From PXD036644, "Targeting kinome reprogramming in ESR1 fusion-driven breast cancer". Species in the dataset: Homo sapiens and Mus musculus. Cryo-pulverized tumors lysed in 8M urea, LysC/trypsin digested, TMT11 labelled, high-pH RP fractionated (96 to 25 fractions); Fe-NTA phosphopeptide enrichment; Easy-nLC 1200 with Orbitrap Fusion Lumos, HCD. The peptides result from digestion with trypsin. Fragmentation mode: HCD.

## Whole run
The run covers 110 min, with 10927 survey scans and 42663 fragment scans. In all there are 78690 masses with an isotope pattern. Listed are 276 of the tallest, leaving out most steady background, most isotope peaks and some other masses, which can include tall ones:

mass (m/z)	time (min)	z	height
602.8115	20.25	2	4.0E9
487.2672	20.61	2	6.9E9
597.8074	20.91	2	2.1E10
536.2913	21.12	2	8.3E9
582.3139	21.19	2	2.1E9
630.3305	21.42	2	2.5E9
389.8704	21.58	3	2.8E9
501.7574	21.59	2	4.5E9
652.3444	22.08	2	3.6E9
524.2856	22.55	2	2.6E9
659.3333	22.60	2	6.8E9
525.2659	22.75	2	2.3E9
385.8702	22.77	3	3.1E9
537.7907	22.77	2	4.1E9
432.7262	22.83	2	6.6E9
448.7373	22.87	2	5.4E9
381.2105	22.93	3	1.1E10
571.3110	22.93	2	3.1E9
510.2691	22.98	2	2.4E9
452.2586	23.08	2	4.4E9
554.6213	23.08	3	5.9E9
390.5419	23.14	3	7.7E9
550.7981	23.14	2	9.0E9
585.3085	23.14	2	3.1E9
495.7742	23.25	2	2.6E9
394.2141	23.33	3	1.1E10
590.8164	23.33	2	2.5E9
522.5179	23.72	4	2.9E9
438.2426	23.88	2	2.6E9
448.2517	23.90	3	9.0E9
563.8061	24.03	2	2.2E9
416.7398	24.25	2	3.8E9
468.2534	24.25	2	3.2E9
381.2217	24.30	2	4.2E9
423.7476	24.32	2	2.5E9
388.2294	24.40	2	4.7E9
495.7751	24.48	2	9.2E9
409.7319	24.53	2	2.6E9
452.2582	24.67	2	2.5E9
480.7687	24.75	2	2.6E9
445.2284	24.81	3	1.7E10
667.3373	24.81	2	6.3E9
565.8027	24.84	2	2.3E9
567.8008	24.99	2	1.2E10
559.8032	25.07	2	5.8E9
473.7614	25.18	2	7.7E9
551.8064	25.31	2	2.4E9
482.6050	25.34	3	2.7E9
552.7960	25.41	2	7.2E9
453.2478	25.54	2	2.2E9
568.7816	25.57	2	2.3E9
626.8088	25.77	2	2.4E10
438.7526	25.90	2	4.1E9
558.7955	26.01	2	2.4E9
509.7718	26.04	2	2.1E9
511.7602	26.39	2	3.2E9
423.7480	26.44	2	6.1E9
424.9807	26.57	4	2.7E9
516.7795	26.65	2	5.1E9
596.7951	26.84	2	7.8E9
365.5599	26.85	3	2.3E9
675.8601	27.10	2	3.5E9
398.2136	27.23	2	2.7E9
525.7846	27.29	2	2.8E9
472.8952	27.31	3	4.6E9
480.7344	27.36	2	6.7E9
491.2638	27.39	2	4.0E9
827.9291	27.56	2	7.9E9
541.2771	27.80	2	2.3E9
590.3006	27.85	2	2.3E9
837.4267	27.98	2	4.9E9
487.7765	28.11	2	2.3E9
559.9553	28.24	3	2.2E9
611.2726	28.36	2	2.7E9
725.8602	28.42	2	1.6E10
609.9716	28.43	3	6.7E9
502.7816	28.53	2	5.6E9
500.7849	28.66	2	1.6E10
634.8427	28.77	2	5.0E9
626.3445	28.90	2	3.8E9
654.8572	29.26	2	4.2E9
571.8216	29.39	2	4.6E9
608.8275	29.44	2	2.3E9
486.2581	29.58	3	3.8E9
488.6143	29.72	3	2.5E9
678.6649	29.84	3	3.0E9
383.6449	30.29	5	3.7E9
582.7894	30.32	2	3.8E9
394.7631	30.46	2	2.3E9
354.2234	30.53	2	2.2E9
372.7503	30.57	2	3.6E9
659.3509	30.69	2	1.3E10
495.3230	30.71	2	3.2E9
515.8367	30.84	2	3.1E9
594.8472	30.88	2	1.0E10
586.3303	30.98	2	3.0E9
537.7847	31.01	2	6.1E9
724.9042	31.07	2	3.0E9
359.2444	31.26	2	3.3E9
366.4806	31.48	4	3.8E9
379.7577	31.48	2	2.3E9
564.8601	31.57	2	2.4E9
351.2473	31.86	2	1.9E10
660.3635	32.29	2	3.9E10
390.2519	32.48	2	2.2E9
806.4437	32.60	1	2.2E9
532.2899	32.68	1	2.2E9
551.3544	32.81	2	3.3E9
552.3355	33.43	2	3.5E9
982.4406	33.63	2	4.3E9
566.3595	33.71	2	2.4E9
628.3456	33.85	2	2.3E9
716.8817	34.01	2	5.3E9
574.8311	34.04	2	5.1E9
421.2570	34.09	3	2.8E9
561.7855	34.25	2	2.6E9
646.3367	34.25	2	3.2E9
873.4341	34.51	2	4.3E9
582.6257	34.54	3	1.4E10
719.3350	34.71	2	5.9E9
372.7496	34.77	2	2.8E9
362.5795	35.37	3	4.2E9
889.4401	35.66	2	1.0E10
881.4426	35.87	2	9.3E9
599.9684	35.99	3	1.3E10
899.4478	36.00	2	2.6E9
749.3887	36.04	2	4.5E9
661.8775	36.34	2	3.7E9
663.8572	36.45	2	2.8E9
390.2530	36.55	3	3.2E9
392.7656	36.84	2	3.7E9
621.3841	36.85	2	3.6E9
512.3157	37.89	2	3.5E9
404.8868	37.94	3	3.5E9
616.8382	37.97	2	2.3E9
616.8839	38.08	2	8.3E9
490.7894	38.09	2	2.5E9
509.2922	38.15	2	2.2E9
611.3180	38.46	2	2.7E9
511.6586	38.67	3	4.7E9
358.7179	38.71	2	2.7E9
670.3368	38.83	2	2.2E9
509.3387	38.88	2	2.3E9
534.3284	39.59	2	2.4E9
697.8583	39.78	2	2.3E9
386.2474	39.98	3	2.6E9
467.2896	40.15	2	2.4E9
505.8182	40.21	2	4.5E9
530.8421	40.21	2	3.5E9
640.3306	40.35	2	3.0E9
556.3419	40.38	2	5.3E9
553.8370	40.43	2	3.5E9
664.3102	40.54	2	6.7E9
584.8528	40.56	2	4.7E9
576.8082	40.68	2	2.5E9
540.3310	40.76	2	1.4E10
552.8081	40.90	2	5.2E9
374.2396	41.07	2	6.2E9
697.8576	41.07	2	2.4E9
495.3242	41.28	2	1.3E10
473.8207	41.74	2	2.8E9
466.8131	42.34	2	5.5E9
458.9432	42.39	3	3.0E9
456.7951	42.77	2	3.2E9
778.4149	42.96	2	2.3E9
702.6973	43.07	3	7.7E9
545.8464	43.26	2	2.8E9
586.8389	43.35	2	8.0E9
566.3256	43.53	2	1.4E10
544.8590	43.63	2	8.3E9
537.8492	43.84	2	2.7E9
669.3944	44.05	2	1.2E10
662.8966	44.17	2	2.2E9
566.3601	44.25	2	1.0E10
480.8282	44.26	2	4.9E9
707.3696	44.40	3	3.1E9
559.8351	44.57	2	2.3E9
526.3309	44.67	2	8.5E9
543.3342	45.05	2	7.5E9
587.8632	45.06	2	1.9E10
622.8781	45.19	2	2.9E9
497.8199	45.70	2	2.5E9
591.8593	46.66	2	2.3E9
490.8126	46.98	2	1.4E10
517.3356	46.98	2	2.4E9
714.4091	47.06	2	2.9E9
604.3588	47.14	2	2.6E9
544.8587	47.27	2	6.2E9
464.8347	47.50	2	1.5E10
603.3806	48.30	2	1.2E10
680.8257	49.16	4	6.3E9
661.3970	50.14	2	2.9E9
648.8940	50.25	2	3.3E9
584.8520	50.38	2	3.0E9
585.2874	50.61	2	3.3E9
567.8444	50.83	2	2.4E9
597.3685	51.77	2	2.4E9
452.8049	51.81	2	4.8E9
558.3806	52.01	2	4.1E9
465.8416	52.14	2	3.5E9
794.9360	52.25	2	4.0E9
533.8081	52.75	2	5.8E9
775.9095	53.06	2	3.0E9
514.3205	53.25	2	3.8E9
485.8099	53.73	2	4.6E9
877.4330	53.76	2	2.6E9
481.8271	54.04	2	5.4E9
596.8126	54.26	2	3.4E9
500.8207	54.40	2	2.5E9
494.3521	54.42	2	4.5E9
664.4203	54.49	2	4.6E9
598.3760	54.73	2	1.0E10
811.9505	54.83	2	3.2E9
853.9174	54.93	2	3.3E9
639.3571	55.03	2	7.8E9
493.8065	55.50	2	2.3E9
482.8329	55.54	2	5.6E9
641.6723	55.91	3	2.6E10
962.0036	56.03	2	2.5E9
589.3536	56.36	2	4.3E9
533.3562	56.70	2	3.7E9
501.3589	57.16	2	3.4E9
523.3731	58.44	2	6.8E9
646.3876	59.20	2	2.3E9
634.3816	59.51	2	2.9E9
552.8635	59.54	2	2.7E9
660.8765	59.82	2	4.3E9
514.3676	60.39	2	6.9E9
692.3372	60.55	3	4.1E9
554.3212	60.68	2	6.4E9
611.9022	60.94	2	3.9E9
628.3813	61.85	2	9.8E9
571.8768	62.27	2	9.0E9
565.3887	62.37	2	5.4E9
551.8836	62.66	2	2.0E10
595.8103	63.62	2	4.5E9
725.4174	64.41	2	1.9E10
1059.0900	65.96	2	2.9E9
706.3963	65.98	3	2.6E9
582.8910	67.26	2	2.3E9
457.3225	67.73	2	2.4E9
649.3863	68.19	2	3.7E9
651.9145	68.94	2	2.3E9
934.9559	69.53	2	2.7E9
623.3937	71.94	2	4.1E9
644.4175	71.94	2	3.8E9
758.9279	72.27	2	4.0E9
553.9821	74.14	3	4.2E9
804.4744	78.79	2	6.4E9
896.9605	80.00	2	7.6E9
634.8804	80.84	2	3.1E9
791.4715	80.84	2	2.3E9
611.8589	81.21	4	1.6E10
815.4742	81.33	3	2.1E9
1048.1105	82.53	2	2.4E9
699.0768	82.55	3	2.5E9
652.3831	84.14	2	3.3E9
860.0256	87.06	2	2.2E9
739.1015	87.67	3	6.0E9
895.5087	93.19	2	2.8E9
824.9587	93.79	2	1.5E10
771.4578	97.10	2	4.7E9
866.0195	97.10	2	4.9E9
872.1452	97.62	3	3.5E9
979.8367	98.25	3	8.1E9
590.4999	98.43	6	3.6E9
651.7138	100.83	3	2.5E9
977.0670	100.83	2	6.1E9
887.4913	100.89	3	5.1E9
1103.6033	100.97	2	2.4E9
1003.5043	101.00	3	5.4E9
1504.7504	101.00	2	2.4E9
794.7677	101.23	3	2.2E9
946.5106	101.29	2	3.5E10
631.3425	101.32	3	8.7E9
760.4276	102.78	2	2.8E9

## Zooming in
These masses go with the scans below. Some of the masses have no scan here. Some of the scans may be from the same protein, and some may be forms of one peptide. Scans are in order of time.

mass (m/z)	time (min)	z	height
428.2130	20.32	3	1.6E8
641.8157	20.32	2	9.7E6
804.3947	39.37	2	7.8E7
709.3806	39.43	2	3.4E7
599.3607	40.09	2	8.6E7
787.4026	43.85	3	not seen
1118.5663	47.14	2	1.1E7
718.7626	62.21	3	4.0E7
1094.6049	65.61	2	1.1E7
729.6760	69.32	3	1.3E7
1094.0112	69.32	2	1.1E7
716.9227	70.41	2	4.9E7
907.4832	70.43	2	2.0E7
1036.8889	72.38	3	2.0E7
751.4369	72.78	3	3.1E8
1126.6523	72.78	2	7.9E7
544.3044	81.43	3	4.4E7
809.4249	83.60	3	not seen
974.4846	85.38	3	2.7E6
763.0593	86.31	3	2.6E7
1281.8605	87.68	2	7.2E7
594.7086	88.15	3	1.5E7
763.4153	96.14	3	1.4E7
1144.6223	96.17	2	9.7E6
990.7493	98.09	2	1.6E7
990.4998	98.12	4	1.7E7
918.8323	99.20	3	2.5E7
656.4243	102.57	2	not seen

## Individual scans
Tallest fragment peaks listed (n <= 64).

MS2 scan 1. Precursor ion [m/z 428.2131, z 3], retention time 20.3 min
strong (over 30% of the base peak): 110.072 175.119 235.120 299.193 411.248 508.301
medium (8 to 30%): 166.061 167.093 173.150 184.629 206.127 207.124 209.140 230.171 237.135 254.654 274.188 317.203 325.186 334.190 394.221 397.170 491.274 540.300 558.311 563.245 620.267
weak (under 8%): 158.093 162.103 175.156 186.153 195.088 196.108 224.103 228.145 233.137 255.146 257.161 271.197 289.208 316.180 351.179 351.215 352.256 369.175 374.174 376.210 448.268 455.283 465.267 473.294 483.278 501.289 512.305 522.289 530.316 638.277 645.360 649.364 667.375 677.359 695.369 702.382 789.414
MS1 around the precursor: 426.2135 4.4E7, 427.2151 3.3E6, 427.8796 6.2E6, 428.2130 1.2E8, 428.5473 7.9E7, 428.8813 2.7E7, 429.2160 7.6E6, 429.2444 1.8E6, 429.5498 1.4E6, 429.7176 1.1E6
Putative peptide: [+229.1629]-S[+79.9663]PSGHPHVR
ID confidence: confident, 98%
From: Palladin (PALLD, Q8WX93)
Assignments:
y1: 175.119
y2: 274.188
y3: 411.248
y3++: 206.127
y4: 508.301
y4++: 254.654
y5: 645.360
y6: 702.382
y7: 789.414
b1: 397.170
b4: 638.277
y1-NH3: 158.093
y2-NH3: 257.161
y3-NH3: 394.221
y4-NH3: 491.274
b3-H3PO4: 483.278
b3-H2O: 563.245
b4-H3PO4: 540.300
b4-H2O: 620.267
b5-H3PO4: 677.359
a1: 369.175
internal GH-CO: 167.093
internal GH: 195.088
internal HP-CO: 207.124
internal HV-CO: 209.140
internal HP: 235.120
internal HV: 237.135
internal PHV: 334.190
immonium H: 110.072
cleaved tag: 230.171

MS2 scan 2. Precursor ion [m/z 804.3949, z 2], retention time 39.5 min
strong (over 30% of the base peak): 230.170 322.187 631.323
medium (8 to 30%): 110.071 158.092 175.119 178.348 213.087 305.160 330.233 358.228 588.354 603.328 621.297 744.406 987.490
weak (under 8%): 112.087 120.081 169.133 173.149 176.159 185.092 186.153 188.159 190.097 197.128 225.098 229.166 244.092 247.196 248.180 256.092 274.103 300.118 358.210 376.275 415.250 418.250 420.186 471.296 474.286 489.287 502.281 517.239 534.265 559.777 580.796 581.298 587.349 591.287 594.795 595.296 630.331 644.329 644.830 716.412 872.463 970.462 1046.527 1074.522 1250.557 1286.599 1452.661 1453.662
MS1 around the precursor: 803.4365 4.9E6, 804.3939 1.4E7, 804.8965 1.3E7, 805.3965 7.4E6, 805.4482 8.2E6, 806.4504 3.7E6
Putative peptide: [+229.1629]-QGSEIQDSPDFR
ID confidence: confident, 99%
From: Palladin (PALLD, Q8WX93)
Assignments:
y1: 175.119
y2: 322.187
y4: 534.265
y5: 621.297
y11: 1250.557
b1: 358.228
b2: 415.250
b3: 502.281
b4: 631.323
b5: 744.406
b6: 872.463
b7: 987.490
b8: 1074.522
b10: 1286.599
y1-NH3: 158.092
y2-NH3: 305.160
y3-NH3: 420.186
y4-NH3: 517.239
b7-NH3: 970.462
a1: 330.233
a3: 474.286
a4: 603.328
a5: 716.412
a8: 1046.527
internal SP: 185.092
internal PD: 213.087
internal QD: 244.092
internal GSE-H2O: 256.092
internal GSE: 274.103
internal DSP: 300.118
immonium R-NH3: 112.087
immonium F: 120.081
cleaved tag: 230.170

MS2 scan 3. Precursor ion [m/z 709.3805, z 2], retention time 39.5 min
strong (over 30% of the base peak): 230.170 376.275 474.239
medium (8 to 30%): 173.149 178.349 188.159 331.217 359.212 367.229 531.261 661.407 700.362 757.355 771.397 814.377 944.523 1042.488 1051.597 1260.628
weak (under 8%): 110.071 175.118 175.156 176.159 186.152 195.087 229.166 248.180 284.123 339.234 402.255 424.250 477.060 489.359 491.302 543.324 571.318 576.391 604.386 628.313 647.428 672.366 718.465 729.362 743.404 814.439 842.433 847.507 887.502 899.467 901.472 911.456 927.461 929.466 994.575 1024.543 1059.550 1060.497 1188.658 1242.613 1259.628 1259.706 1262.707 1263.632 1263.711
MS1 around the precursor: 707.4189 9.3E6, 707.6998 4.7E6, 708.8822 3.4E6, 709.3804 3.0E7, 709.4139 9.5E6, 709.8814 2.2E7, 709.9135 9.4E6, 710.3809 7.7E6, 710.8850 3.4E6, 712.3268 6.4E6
Putative peptide: [+229.1629]-EDGPEGLDK[+229.1629]
ID confidence: confident, 99%
From: Transcriptional enhancer factor TEF-5 (TEAD3, Q99594)
Assignments:
y1: 376.275
y2: 491.302
y3: 604.386
y4: 661.407
y6: 887.502
y7: 944.523
y8: 1059.550
b1: 359.212
b2: 474.239
b3: 531.261
b4: 628.313
b5: 757.355
b6: 814.377
b7: 927.461
b8: 1042.488
a1: 331.217
a5: 729.362
a7: 899.467
internal GPE: 284.123
cleaved tag: 230.170

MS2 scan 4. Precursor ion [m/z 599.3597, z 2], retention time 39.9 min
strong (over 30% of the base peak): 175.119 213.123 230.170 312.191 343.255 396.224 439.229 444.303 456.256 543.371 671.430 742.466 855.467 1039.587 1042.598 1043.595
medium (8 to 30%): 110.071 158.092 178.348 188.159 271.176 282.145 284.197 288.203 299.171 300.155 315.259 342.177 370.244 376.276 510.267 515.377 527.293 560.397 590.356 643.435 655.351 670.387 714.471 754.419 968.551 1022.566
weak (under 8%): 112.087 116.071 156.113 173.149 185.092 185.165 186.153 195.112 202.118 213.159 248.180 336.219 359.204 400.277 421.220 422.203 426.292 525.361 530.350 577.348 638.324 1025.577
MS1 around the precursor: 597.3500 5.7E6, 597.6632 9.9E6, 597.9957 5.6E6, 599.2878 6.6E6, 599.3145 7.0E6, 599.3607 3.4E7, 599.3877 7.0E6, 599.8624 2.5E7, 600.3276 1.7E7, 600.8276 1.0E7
Putative peptide: [+229.1629]-LTVQAPPSR
ID confidence: confident, 99%
From: Complement C4-B (C4b, P01029, Mus musculus)
Assignments:
y1: 175.119
y3: 359.204
y4: 456.256
y5: 527.293
y6: 655.351
y7: 754.419
y8: 855.467
b1: 343.255
b2: 444.303
b3: 543.371
b4: 671.430
b5: 742.466
y1-NH3: 158.092
y3-NH3: 342.177
y4-NH3: 439.229
y5-NH3: 510.267
y6-NH3: 638.324
b2-H2O: 426.292
b3-H2O: 525.361
a1: 315.259
a3: 515.377
a4: 643.435
a5: 714.471
precursor-H2O++: 590.356
internal PS: 185.092
internal PP: 195.112
internal PPS: 282.145
internal VQA: 299.171
internal VQAP: 396.224
immonium R-NH3: 112.087
cleaved tag: 230.170

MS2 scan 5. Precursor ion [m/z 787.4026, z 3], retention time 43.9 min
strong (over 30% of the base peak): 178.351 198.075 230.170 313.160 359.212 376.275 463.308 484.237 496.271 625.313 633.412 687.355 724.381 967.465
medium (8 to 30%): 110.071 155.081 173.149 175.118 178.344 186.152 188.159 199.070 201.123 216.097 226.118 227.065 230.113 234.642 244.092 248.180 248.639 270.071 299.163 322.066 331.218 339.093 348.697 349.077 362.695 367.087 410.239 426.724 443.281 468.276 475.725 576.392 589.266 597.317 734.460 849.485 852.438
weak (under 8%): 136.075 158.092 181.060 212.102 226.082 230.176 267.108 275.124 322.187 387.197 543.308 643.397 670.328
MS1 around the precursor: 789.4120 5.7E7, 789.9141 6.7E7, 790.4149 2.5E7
Putative peptide: [+229.1629]-EHEVQDIESSQDTGLSK[+229.1629]
ID confidence: confident, 99%
From: Z-DNA-binding protein 1 (Zbp1, Q9QY24, Mus musculus)
Assignments:
y1: 376.275
y2: 463.308
y3: 576.392
y4: 633.412
y5: 734.460
y6: 849.485
b1: 359.212
b2: 496.271
b2++: 248.639
b3: 625.313
b3++: 313.160
b4: 724.381
b4++: 362.695
b5: 852.438
b5++: 426.724
b6: 967.465
b6++: 484.237
b6-NH3++: 475.725
a1: 331.218
a2: 468.276
a3: 597.317
internal LS: 201.123
internal SQ: 216.097
internal QD: 244.092
internal HE: 267.108
immonium H: 110.071
cleaved tag: 230.170

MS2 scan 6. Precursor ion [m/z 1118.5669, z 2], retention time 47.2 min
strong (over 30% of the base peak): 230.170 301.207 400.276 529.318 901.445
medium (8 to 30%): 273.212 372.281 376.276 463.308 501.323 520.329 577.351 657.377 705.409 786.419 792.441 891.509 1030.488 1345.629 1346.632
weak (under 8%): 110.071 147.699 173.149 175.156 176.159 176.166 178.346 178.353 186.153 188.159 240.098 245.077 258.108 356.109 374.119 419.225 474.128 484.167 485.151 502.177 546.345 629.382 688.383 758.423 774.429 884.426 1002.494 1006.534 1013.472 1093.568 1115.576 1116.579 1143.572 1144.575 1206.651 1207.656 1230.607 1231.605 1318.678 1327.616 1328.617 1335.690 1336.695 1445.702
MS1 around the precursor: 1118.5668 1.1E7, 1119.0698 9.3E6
Putative peptide: [+229.1629]-AVEQEDELSDVSQGGSK[+229.1629]
ID confidence: confident, 99%
From: C-Jun-amino-terminal kinase-interacting protein 4 (SPAG9, O60271)
Assignments:
y1: 376.276
y2: 463.308
y3: 520.329
y4: 577.351
y5: 705.409
y6: 792.441
y7: 891.509
y8: 1006.534
y9: 1093.568
y10: 1206.651
y11: 1335.690
b1: 301.207
b2: 400.276
b3: 529.318
b4: 657.377
b5: 786.419
b6: 901.445
b7: 1030.488
b8: 1143.572
b9: 1230.607
b10: 1345.629
y5-NH3: 688.383
y6-H2O: 774.429
y11-NH3: 1318.678
b6-NH3: 884.426
b10-H2O: 1327.616
a1: 273.212
a2: 372.281
a3: 501.323
a4: 629.382
a5: 758.423
a7: 1002.494
a8: 1115.576
internal EQ-H2O: 240.098
internal ED: 245.077
internal EQ: 258.108
internal EDE-H2O: 356.109
internal EDE: 374.119
internal EQED: 502.177
cleaved tag: 230.170
a8 isotope: 1116.579
b8 isotope: 1144.575
y10 isotope: 1207.656
b9 isotope: 1231.605
b10-H2O isotope: 1328.617
y11 isotope: 1336.695
b10 isotope: 1346.632

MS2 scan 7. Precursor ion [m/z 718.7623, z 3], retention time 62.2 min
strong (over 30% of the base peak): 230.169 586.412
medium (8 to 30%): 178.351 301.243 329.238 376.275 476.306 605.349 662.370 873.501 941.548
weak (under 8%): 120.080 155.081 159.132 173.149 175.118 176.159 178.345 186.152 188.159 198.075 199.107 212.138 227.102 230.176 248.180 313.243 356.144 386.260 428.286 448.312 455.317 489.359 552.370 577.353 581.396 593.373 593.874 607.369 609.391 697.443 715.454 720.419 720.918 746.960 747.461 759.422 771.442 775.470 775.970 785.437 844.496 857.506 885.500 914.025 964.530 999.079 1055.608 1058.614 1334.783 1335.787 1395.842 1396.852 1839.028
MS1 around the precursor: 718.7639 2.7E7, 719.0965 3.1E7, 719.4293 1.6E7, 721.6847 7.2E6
Putative peptide: [+229.1629]-VFEGPPK[+229.1629]PEEPLK[+229.1629]
ID confidence: confident, 99%
From: Neutral cholesterol ester hydrolase 1 (NCEH1, Q6PIU2)
Assignments:
y1: 376.275
y2: 489.359
y3: 586.412
y4: 715.454
y5: 844.496
y6: 941.548
y9++: 746.960
y10++: 775.470
b1: 329.238
b2: 476.306
b3: 605.349
b4: 662.370
b5: 759.422
b7++: 607.369
b9++: 720.419
y4-H2O: 697.443
a1: 301.243
a2: 448.312
a3: 577.353
internal GP: 155.081
internal PE-CO: 199.107
internal PE: 227.102
internal PEE: 356.144
internal PK[+229.1629]: 455.317
internal PPK[+229.1629]: 552.370
internal GPPK[+229.1629]: 609.391
immonium F: 120.080
cleaved tag: 230.169
b9++ isotope: 720.918
y9++ isotope: 747.461
y10++ isotope: 775.970

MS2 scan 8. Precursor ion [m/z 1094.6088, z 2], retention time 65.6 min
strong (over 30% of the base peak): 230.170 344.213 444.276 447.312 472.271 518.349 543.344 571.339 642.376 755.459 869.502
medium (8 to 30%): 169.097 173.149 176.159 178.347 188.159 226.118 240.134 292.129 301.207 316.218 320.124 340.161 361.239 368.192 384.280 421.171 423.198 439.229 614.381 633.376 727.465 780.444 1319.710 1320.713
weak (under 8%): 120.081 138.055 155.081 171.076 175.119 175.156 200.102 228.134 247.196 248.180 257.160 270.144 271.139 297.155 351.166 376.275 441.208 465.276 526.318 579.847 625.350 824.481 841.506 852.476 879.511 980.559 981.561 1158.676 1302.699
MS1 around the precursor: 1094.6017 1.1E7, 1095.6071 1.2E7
Putative peptide: no confident match

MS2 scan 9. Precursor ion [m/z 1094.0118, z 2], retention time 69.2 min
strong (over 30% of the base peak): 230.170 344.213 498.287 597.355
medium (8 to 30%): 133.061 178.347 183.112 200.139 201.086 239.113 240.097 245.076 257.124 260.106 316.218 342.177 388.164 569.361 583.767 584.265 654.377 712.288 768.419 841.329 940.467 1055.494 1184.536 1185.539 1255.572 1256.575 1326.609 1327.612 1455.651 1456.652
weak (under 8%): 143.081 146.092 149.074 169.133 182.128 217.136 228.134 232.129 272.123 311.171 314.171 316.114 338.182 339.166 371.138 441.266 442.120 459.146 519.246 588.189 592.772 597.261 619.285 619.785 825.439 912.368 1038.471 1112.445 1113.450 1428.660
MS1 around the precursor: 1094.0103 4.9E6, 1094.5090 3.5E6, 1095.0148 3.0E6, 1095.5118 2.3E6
Putative peptide: [+229.1629]-NPGVGNGDDEAAELMQQVN
ID confidence: confident, 99%
From: Microtubule-associated protein RP/EB family member 1 (MAPRE1, Q15691)
Assignments:
y1: 133.061
y2: 232.129
y5: 619.285
b1: 344.213
b2: 441.266
b3: 498.287
b4: 597.355
b5: 654.377
b6: 768.419
b7: 825.439
b8: 940.467
b9: 1055.494
b10: 1184.536
b11: 1255.572
b12: 1326.609
b13: 1455.651
y3-H2O: 342.177
b9-NH3: 1038.471
a1: 316.218
a4: 569.361
internal AA: 143.081
internal QV-CO: 200.139
internal EA: 201.086
internal QV: 228.134
internal DE: 245.076
internal QQ: 257.124
internal MQ: 260.106
internal EAA: 272.123
internal PGVG: 311.171
internal AEL: 314.171
internal DEA: 316.114
internal MQQ: 388.164
cleaved tag: 230.170
b10 isotope: 1185.539
b11 isotope: 1256.575
b12 isotope: 1327.612

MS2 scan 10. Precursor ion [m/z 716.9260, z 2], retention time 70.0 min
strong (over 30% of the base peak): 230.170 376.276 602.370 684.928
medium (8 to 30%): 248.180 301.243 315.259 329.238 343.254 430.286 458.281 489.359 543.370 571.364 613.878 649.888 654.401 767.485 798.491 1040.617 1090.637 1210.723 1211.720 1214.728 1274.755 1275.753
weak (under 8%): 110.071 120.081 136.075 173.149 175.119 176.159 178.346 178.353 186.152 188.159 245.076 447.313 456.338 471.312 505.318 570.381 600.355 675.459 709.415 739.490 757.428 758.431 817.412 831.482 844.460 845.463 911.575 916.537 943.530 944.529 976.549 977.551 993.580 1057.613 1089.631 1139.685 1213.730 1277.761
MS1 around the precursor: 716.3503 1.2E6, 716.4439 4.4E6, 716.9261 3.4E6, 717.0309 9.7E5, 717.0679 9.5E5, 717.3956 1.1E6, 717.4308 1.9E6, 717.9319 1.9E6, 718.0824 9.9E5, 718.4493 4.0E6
Putative peptide: [+229.1629]-VELM[+15.9949]LPEK[+229.1629]
ID confidence: confident, 98%
From: Mitochondrial pyruvate carrier 2 (MPC2, O95563)
Assignments:
y1: 376.276
y2: 505.318
y3: 602.370
b1: 329.238
b2: 458.281
b3: 571.364
b5: 831.482
y5-CH4SO: 798.491
y5-NH3: 845.463
y6-CH4SO: 911.575
y7-CH4SO: 1040.617
b4-CH4SO: 654.401
b5-CH4SO: 767.485
b7-CH4SO: 993.580
a1: 301.243
a2: 430.286
a3: 543.370
precursor-CH4SO++: 684.928
cleaved tag: 230.170
Probably co-isolated: [+229.1629]-ILGEDSVLK[+229.1629] (2+, m/z 716.44): b2 456.338, y2 489.359, y4 675.459, b5 757.428, b6 844.460, b7 943.530, y7 976.549, y8 1089.631

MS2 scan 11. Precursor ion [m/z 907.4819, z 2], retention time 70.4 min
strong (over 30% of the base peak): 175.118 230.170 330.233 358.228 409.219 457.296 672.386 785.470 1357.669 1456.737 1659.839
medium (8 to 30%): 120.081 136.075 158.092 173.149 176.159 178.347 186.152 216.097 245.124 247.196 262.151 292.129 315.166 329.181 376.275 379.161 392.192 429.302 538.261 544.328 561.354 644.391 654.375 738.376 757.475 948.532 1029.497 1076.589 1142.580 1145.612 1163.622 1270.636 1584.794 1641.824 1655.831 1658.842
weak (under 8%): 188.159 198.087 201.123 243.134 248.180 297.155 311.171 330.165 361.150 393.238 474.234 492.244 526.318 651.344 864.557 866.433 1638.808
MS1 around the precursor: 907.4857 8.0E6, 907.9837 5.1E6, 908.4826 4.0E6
Putative peptide: [+229.1629]-QVSQTRFYVAETR
ID confidence: tentative, 40%
From: Diacylglycerol kinase theta (Dgkq, Q6P5E8, Mus musculus), if the peptide is right
Assignments:
y1: 175.118
y6: 738.376
y12: 1456.737
b1: 358.228
b2: 457.296
b3: 544.328
b4: 672.386
y1-NH3: 158.092
b3-H2O: 526.318
b4-H2O: 654.375
a1: 330.233
a2: 429.302
a4: 644.391
internal SQ-H2O: 198.087
internal SQ: 216.097
internal VSQ-H2O: 297.155
internal VSQ: 315.166
immonium F: 120.081
immonium Y: 136.075
cleaved tag: 230.170

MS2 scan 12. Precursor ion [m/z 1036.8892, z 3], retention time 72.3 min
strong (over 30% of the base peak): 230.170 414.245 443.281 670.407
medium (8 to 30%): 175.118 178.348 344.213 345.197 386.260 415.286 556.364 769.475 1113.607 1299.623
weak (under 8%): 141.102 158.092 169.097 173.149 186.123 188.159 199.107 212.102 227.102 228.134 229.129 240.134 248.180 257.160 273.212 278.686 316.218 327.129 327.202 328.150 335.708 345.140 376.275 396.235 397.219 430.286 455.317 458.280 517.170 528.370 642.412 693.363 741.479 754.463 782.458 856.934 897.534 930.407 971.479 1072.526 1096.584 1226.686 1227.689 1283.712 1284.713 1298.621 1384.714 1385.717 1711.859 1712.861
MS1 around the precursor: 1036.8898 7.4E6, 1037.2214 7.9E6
Putative peptide: unassigned
A peptide near this m/z would explain some peaks: [+229.1629]-NVINVQTDLGIPETPK[+229.1629]PSC[+57.0215]GDPAAR (3+, m/z 1036.55): y1 175.118, y4 414.245, b2 443.281, b3 556.364, b4 670.407, b5 769.475, b6 897.534, y9 930.407, b8 1113.607, b10 1283.712, y11 1384.714, y14 1711.859

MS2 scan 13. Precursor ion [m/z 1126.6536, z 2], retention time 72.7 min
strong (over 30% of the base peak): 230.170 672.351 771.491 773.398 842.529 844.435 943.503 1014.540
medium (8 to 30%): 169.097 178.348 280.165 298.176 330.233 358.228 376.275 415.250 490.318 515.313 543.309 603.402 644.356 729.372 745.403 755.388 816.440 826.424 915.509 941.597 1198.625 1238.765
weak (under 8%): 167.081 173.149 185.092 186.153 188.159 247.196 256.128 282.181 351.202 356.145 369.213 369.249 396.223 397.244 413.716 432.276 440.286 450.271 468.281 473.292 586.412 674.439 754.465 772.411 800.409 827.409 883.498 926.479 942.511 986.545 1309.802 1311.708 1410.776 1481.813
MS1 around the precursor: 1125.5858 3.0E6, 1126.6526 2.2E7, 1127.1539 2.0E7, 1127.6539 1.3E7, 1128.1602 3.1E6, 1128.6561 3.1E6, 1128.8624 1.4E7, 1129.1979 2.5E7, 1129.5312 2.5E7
Putative peptide: [+229.1629]-QGQETAVAPSLVAPALNK[+229.1629]
ID confidence: confident, 99%
From: Microtubule-associated protein RP/EB family member 1 (MAPRE1, Q15691)
Assignments:
y1: 376.275
y2: 490.318
y3: 603.402
y4: 674.439
y5: 771.491
y6: 842.529
y7: 941.597
y10: 1238.765
y11: 1309.802
b1: 358.228
b2: 415.250
b3: 543.309
b4: 672.351
b5: 773.398
b6: 844.435
b7: 943.503
b8: 1014.540
b10: 1198.625
b11: 1311.708
b12: 1410.776
b13: 1481.813
y2-NH3: 473.292
y5-NH3: 754.465
b5-H2O: 755.388
b6-H2O: 826.424
b6-NH3: 827.409
b7-NH3: 926.479
a1: 330.233
a3: 515.313
a4: 644.356
a5: 745.403
a6: 816.440
a7: 915.509
a8: 986.545
internal PS-H2O: 167.081
internal AP: 169.097
internal PS: 185.092
internal APS: 256.128
internal PSL-H2O: 280.165
internal PAL: 282.181
internal PSL: 298.176
internal APSL: 369.213
internal PALN: 396.223
internal PSLV: 397.244
internal PSLVA: 468.281
cleaved tag: 230.170

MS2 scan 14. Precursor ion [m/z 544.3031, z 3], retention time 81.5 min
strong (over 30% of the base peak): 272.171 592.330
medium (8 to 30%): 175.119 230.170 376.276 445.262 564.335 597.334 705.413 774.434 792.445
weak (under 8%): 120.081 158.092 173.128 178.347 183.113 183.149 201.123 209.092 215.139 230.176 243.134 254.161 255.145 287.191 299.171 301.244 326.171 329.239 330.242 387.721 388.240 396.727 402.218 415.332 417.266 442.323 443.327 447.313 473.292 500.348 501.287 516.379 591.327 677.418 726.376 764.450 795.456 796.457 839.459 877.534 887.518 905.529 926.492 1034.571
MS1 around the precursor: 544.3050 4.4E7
Putative peptide: [+229.1629]-GTGFLSIEPLDPR
ID confidence: confident, 99%
From: Complement C4-B (C4b, P01029, Mus musculus) (or a close relative)
Assignments:
y1: 175.119
y2: 272.171
y5: 597.334
y5++: 299.171
y6: 726.376
y7: 839.459
y8: 926.492
b1: 287.191
b2: 388.240
b3: 445.262
b4: 592.330
b5: 705.413
b6: 792.445
b7: 905.529
b8: 1034.571
y1-NH3: 158.092
y2-H2O: 254.161
y2-NH3: 255.145
b6-H2O: 774.434
b7-H2O: 887.518
a3: 417.266
a4: 564.335
a5: 677.418
a6: 764.450
a7: 877.534
internal LS-CO: 173.128
internal LS-H2O: 183.113
internal LS: 201.123
internal IE-CO: 215.139
internal IE: 243.134
internal PLD: 326.171
immonium F: 120.081
cleaved tag: 230.170

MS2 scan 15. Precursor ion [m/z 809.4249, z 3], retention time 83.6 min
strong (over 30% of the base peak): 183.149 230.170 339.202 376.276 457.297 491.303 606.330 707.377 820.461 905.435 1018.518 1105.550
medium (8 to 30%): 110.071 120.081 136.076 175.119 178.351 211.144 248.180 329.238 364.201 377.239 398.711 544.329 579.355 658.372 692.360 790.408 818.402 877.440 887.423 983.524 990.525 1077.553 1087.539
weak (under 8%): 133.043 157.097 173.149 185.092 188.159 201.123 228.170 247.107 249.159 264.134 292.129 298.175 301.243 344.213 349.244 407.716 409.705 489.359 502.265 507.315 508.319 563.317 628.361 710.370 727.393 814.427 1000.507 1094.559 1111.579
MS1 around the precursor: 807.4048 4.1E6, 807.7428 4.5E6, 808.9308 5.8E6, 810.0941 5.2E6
Putative peptide: [+229.1629]-VQSNC[+57.0215]SLSPIQYLTDDK[+229.1629]
ID confidence: confident, 99%
From: von Willebrand factor A domain-containing protein 5A (Vwa5a, Q99KC8, Mus musculus)
Assignments:
y1: 376.276
y2: 491.303
y3: 606.330
y4: 707.377
y5: 820.461
y6: 983.524
y7: 1111.579
b1: 329.238
b2: 457.297
b3: 544.329
b4: 658.372
b5: 818.402
b6: 905.435
b7: 1018.518
b8: 1105.550
y7-NH3: 1094.559
b6-H2O: 887.423
b7-H2O: 1000.507
b8-H2O: 1087.539
a1: 301.243
a5: 790.408
a6: 877.440
a7: 990.525
a8: 1077.553
internal SP-CO: 157.097
internal PI-CO: 183.149
internal SP: 185.092
internal SL: 201.123
internal PI: 211.144
internal QY-CO: 264.134
internal QY: 292.129
internal LSP: 298.175
internal PIQ: 339.202
internal PIQY: 502.265
immonium C(cam): 133.043
immonium Y: 136.076
cleaved tag: 230.170

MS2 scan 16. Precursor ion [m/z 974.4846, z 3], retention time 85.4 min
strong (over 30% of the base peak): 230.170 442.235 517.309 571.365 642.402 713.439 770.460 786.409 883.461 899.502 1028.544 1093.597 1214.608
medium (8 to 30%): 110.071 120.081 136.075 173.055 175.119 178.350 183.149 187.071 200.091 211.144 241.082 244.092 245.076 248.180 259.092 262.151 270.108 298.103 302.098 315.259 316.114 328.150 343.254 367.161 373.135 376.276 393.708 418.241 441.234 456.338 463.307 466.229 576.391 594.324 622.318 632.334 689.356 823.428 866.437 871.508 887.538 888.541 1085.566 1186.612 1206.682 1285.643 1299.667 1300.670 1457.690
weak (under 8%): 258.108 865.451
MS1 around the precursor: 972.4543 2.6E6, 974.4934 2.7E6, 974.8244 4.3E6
Putative peptide: [+229.1629]-LLDAAGEEGEAGDEELPLPPGDVGVSR
ID confidence: confident, 99%
From: Phosphatidylinositol 4-kinase type 2-beta (PI4K2B, Q8TCG2)
Assignments:
y1: 175.119
y2: 262.151
y4: 418.241
y5: 517.309
y6: 632.334
y7: 689.356
y8: 786.409
y8++: 393.708
y9: 883.461
y9++: 442.235
y11: 1093.597
y12: 1206.682
b1: 343.254
b2: 456.338
b3: 571.365
b4: 642.402
b5: 713.439
b6: 770.460
b7: 899.502
b8: 1028.544
b9: 1085.566
b10: 1214.608
b11: 1285.643
b13: 1457.690
y9-H2O: 865.451
y9-NH3: 866.437
a1: 315.259
a7: 871.508
a10: 1186.612
internal GD: 173.055
internal LP-CO: 183.149
internal DA: 187.071
internal LP: 211.144
internal EE-H2O: 241.082
internal AGD: 244.092
internal DE: 245.076
internal DAA: 258.108
internal EE: 259.092
internal PGD: 270.108
internal GEE-H2O: 298.103
internal GDE: 302.098
internal GEE: 316.114
internal PPGD: 367.161
internal GEEG: 373.135
internal PPGDV: 466.229
cleaved tag: 230.170

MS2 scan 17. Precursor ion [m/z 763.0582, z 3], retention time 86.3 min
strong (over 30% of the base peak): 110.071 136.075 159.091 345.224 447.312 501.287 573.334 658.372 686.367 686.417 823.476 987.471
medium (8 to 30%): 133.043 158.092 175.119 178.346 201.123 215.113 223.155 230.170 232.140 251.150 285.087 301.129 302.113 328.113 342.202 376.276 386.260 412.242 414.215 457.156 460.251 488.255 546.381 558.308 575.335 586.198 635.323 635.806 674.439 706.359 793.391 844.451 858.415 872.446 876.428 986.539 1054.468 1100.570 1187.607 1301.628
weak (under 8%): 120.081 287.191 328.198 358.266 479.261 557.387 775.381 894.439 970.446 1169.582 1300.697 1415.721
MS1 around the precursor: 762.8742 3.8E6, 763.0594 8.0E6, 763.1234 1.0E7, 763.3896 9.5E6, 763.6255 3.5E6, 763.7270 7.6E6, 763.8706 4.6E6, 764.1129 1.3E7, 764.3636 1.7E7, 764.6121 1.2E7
Putative peptide: [+229.1629]-GVDGQWDLSNYHLLDLGR
ID confidence: confident, 99%
From: C-Jun-amino-terminal kinase-interacting protein 4 (SPAG9, O60271)
Assignments:
y1: 175.119
y2: 232.140
y3: 345.224
y4: 460.251
y5: 573.334
y6: 686.417
y7: 823.476
y7++: 412.242
y8: 986.539
y11: 1300.697
y12: 1415.721
b1: 287.191
b2: 386.260
b3: 501.287
b4: 558.308
b5: 686.367
b6: 872.446
b7: 987.471
b10: 1301.628
y1-NH3: 158.092
y2-NH3: 215.113
y3-NH3: 328.198
b7-NH3: 970.446
b9-H2O: 1169.582
a2: 358.266
a5: 658.372
a6: 844.451
internal LS: 201.123
internal HL-CO: 223.155
internal HL: 251.150
internal YH: 301.129
internal WD: 302.113
internal LLD: 342.202
internal YHL: 414.215
internal HLLD: 479.261
immonium H: 110.071
immonium Y: 136.075
immonium W: 159.091
cleaved tag: 230.170

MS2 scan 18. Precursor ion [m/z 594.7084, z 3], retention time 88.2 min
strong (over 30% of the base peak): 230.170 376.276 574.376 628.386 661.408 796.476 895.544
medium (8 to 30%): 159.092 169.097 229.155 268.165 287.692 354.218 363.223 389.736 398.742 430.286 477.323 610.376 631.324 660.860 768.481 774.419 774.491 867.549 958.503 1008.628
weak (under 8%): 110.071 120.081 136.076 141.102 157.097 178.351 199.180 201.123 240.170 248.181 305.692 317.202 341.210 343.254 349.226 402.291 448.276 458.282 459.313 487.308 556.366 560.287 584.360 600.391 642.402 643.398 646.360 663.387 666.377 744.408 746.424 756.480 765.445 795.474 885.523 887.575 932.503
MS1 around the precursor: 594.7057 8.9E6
Putative peptide: [+229.1629]-SLPTPAVLLSPTK[+229.1629]
ID confidence: confident, 99%
From: Palladin (PALLD, Q8WX93)
Assignments:
y1: 376.276
y2: 477.323
y3: 574.376
y3++: 287.692
y4: 661.408
y5: 774.491
y6: 887.575
b1: 317.202
b2: 430.286
b4: 628.386
b6: 796.476
b7: 895.544
b8: 1008.628
y2-H2O: 459.313
y3-H2O: 556.366
y4-H2O: 643.398
y5-H2O: 756.480
b4-H2O: 610.376
a2: 402.291
a4: 600.391
a6: 768.481
a7: 867.549
internal PA-CO: 141.102
internal PA: 169.097
internal LS: 201.123
internal PAV: 268.165
cleaved tag: 230.170

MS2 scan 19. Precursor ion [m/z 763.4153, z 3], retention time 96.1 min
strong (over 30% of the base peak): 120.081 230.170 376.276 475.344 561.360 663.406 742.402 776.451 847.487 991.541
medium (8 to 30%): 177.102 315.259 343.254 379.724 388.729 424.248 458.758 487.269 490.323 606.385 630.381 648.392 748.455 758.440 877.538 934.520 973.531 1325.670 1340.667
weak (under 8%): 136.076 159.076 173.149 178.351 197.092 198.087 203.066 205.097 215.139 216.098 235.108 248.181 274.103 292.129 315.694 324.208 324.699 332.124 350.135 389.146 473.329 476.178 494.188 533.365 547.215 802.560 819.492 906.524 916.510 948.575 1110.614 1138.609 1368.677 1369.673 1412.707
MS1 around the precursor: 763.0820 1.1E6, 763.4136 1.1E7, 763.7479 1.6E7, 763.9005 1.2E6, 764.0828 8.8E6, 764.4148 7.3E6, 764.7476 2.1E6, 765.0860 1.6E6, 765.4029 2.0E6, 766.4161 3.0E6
Putative peptide: [+229.1629]-IFASQASGFSDALTGMVK[+229.1629]
ID confidence: confident, 99%
From: Collagen alpha-1(XIV) chain (COL14A1, Q05707)
Assignments:
y1: 376.276
y2: 475.344
y3: 606.385
y4: 663.406
y6: 877.538
y7: 948.575
b1: 343.254
b2: 490.323
b3: 561.360
b4: 648.392
b5: 776.451
b6: 847.487
b7: 934.520
b8: 991.541
b9: 1138.609
b11: 1340.667
b4-H2O: 630.381
b5-H2O: 758.440
b7-H2O: 916.510
b8-H2O: 973.531
a1: 315.259
a3: 533.365
a5: 748.455
a6: 819.492
a7: 906.524
a9: 1110.614
internal AS: 159.076
internal GF-CO: 177.102
internal SQ-H2O: 198.087
internal SD: 203.066
internal GF: 205.097
internal LT: 215.139
internal SQ: 216.098
internal FS: 235.108
internal SDA: 274.103
internal SGF: 292.129
internal FSD-H2O: 332.124
internal FSD: 350.135
immonium F: 120.081
cleaved tag: 230.170

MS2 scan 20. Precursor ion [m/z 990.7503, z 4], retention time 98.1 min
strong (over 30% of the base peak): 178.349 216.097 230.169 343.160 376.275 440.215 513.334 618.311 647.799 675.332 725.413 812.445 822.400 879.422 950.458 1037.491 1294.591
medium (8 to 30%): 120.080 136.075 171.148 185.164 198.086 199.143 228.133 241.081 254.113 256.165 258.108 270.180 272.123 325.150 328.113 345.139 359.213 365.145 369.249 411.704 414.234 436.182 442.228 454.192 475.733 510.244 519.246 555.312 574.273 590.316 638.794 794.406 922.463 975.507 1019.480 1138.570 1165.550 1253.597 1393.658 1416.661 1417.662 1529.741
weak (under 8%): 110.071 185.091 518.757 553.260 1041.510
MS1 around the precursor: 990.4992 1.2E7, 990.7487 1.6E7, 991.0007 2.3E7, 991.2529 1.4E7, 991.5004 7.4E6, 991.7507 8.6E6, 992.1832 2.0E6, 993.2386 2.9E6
Putative peptide: [+229.1629]-EC[+57.0215]VGFGASQEVVVGLVQPSSAVLYDYYSPDHK[+229.1629] isolated at M+1
ID confidence: fairly confident, 90%
Other possibilities: [+229.1629]-EC[+57.0215]VGFGASQEVVVGLVQ[+0.9840]PSSAVLYDYYSPDHK[+229.1629] (doubtful, 10%)
The extra dalton could be deamidation or an isotope peak.
From: Complement C4-B (C4b, P01029, Mus musculus)
Assignments under the best match:
y1: 376.275
y2: 513.334
y4: 725.413
y5: 812.445
y6: 975.507
y7: 1138.570
y8: 1253.597
y9: 1416.661
y10: 1529.741
b1: 359.213
b2: 519.246
b3: 618.311
b4: 675.332
b5: 822.400
b6: 879.422
b7: 950.458
b8: 1037.491
b9: 1165.550
b10: 1294.591
b11: 1393.658
y16-NH3++: 1041.510
b8-H2O: 1019.480
a3: 590.316
a5: 794.406
a7: 922.463
internal VV-CO: 171.148
internal PS: 185.091
internal SQ-H2O: 198.086
internal VV: 199.143
internal SQ: 216.097
internal VQ: 228.133
internal PSS-H2O: 254.113
internal VVG: 256.165
internal QE: 258.108
internal VGL: 270.180
internal PSS: 272.123
internal PSSA: 343.160
internal SQE: 345.139
internal VVGL: 369.249
internal PSSAV: 442.228
internal PSSAVL: 555.312
immonium H: 110.071
immonium F: 120.080
immonium Y: 136.075
cleaved tag: 230.169
y9 isotope: 1417.662

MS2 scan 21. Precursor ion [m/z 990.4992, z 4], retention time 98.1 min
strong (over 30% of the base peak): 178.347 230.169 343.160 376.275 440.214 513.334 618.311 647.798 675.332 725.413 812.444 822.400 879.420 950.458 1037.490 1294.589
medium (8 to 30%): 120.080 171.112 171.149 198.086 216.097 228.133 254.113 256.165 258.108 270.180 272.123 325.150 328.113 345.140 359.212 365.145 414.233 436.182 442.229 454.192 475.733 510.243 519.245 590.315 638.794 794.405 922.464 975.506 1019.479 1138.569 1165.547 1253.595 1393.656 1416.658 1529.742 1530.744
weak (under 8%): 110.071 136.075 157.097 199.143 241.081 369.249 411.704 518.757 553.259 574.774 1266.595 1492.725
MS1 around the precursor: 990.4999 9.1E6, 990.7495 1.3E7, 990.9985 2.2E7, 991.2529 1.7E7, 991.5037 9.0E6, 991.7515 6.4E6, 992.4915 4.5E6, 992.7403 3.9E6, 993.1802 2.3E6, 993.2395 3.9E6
Putative peptide: [+229.1629]-EC[+57.0215]VGFGASQEVVVGLVQPSSAVLYDYYSPDHK[+229.1629]
ID confidence: confident, 99%
From: Complement C4-B (C4b, P01029, Mus musculus)
Assignments:
y1: 376.275
y2: 513.334
y4: 725.413
y5: 812.444
y6: 975.506
y7: 1138.569
y8: 1253.595
y9: 1416.658
y10: 1529.742
b1: 359.212
b2: 519.245
b3: 618.311
b4: 675.332
b5: 822.400
b6: 879.420
b7: 950.458
b8: 1037.490
b9: 1165.547
b10: 1294.589
b11: 1393.656
b12: 1492.725
b8-H2O: 1019.479
a3: 590.315
a5: 794.405
a7: 922.464
a10: 1266.595
internal VG: 157.097
internal GL: 171.112
internal VV-CO: 171.149
internal SQ-H2O: 198.086
internal VV: 199.143
internal SQ: 216.097
internal VQ: 228.133
internal PSS-H2O: 254.113
internal VVG: 256.165
internal QE: 258.108
internal VGL: 270.180
internal PSS: 272.123
internal PSSA: 343.160
internal SQE: 345.140
internal VVGL: 369.249
internal PSSAV: 442.229
immonium H: 110.071
immonium F: 120.080
immonium Y: 136.075
cleaved tag: 230.169
y10 isotope: 1530.744

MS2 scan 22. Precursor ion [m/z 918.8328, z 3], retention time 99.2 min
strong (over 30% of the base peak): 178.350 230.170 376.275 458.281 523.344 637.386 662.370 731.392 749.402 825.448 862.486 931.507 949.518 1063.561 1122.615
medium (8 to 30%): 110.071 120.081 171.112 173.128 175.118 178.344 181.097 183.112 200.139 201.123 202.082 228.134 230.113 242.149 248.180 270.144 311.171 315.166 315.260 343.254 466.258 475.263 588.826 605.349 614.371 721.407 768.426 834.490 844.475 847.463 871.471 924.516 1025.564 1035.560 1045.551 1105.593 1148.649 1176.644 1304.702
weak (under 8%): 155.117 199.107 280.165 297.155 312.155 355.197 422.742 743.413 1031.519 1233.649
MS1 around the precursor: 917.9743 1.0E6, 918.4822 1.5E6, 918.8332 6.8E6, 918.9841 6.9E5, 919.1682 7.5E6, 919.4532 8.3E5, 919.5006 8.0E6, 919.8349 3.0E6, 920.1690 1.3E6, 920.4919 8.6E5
Putative peptide: [+229.1629]-LDFGSLSNLQVTQPTVGMNFK[+229.1629]
ID confidence: confident, 99%
From: Small ribosomal subunit protein eS17 (RPS17, P08708)
Assignments:
y1: 376.275
y2: 523.344
y3: 637.386
y4: 768.426
y5: 825.448
y6: 924.516
y7: 1025.564
y8: 1122.615
b1: 343.254
b2: 458.281
b3: 605.349
b4: 662.370
b5: 749.402
b6: 862.486
b7: 949.518
b8: 1063.561
b9: 1176.644
b10: 1304.702
y8-NH3: 1105.593
y9-NH3: 1233.649
b5-H2O: 731.392
b6-H2O: 844.475
b7-H2O: 931.507
b8-H2O: 1045.551
a1: 315.260
a5: 721.407
a6: 834.490
a8: 1035.560
a9: 1148.649
internal PT-CO: 171.112
internal SL-CO: 173.128
internal PT-H2O: 181.097
internal SL-H2O: 183.112
internal PT: 199.107
internal NL-CO: 200.139
internal SL: 201.123
internal SN: 202.082
internal NL: 228.134
internal TQ: 230.113
internal LQ: 242.149
internal LSN-H2O: 297.155
internal LSN: 315.166
internal PTVG: 355.197
immonium F: 120.081
cleaved tag: 230.170

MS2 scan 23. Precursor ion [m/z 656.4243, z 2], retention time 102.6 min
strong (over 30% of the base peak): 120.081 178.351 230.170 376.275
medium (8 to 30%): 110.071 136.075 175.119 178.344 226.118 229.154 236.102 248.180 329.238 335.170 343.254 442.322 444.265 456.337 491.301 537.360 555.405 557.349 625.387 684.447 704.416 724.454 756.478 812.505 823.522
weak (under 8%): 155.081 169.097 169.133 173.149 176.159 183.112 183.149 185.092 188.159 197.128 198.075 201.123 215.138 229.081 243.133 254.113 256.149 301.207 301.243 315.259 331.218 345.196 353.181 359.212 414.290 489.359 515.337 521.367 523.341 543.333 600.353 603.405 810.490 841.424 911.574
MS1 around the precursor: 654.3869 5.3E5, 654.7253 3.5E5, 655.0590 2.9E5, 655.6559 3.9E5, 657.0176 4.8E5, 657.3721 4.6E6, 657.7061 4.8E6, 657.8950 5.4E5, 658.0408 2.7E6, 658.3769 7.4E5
Putative peptide: no peptide assigned

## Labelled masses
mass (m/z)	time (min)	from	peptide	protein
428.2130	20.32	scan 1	[+229.1629]-S[+79.9663]PSGHPHVR	PALLD
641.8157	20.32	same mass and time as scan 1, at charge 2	[+229.1629]-S[+79.9663]PSGHPHVR	PALLD
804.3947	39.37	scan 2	[+229.1629]-QGSEIQDSPDFR	PALLD
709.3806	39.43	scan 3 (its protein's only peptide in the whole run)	[+229.1629]-EDGPEGLDK[+229.1629]	TEAD3 (rests on one peptide)
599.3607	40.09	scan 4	[+229.1629]-LTVQAPPSR	C4b
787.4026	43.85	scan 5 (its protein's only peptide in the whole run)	[+229.1629]-EHEVQDIESSQDTGLSK[+229.1629]	Zbp1 (rests on one peptide)
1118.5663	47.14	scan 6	[+229.1629]-AVEQEDELSDVSQGGSK[+229.1629]	SPAG9
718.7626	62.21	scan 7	[+229.1629]-VFEGPPK[+229.1629]PEEPLK[+229.1629]	NCEH1
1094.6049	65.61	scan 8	not assigned	-
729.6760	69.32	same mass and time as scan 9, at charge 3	[+229.1629]-NPGVGNGDDEAAELMQQVN	MAPRE1
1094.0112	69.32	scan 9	[+229.1629]-NPGVGNGDDEAAELMQQVN	MAPRE1
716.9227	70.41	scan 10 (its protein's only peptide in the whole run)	[+229.1629]-VELM[+15.9949]LPEK[+229.1629]	MPC2 (rests on one peptide)
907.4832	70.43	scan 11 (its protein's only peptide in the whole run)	[+229.1629]-QVSQTRFYVAETR (only a guess)	Dgkq, if the peptide is right (rests on one peptide)
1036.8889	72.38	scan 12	not assigned	-
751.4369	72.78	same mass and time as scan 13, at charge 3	[+229.1629]-QGQETAVAPSLVAPALNK[+229.1629]	MAPRE1
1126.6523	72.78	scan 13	[+229.1629]-QGQETAVAPSLVAPALNK[+229.1629]	MAPRE1
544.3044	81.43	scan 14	[+229.1629]-GTGFLSIEPLDPR	C4b (or a close relative)
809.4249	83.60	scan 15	[+229.1629]-VQSNC[+57.0215]SLSPIQYLTDDK[+229.1629]	Vwa5a
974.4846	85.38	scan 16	[+229.1629]-LLDAAGEEGEAGDEELPLPPGDVGVSR	PI4K2B
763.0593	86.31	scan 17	[+229.1629]-GVDGQWDLSNYHLLDLGR	SPAG9
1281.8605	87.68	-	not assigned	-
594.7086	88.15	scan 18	[+229.1629]-SLPTPAVLLSPTK[+229.1629]	PALLD
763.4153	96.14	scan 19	[+229.1629]-IFASQASGFSDALTGMVK[+229.1629]	COL14A1
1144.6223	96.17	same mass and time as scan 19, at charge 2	[+229.1629]-IFASQASGFSDALTGMVK[+229.1629]	COL14A1
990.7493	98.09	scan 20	[+229.1629]-EC[+57.0215]VGFGASQEVVVGLVQPSSAVLYDYYSPDHK[+229.1629] isolated at M+1	C4b
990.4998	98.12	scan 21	[+229.1629]-EC[+57.0215]VGFGASQEVVVGLVQPSSAVLYDYYSPDHK[+229.1629]	C4b
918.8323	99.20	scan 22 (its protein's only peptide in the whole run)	[+229.1629]-LDFGSLSNLQVTQPTVGMNFK[+229.1629]	RPS17 (rests on one peptide)
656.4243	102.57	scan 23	not assigned	-

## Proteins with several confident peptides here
- Scans 1, 2 and 18: 3 peptides of Palladin (PALLD, Q8WX93). These scans cover residues 477-488, 632-644 and 1104-1112 of its 1383 residues.
- Scans 4, 14, 20 and 21: 3 peptides of Complement C4-B (C4b, P01029, Mus musculus). These scans cover residues 457-478 and 1528-1559 of its 1738 residues. 1 of the peptides could also come from a close relative.
- Scans 6 and 17: 2 peptides of C-Jun-amino-terminal kinase-interacting protein 4 (SPAG9, O60271). These scans cover residues 257-273 and 1028-1045 of its 1321 residues.
- Scans 9 and 13: 2 peptides of Microtubule-associated protein RP/EB family member 1 (MAPRE1, Q15691). These scans cover residues 131-148 and 183-201 of its 268 residues.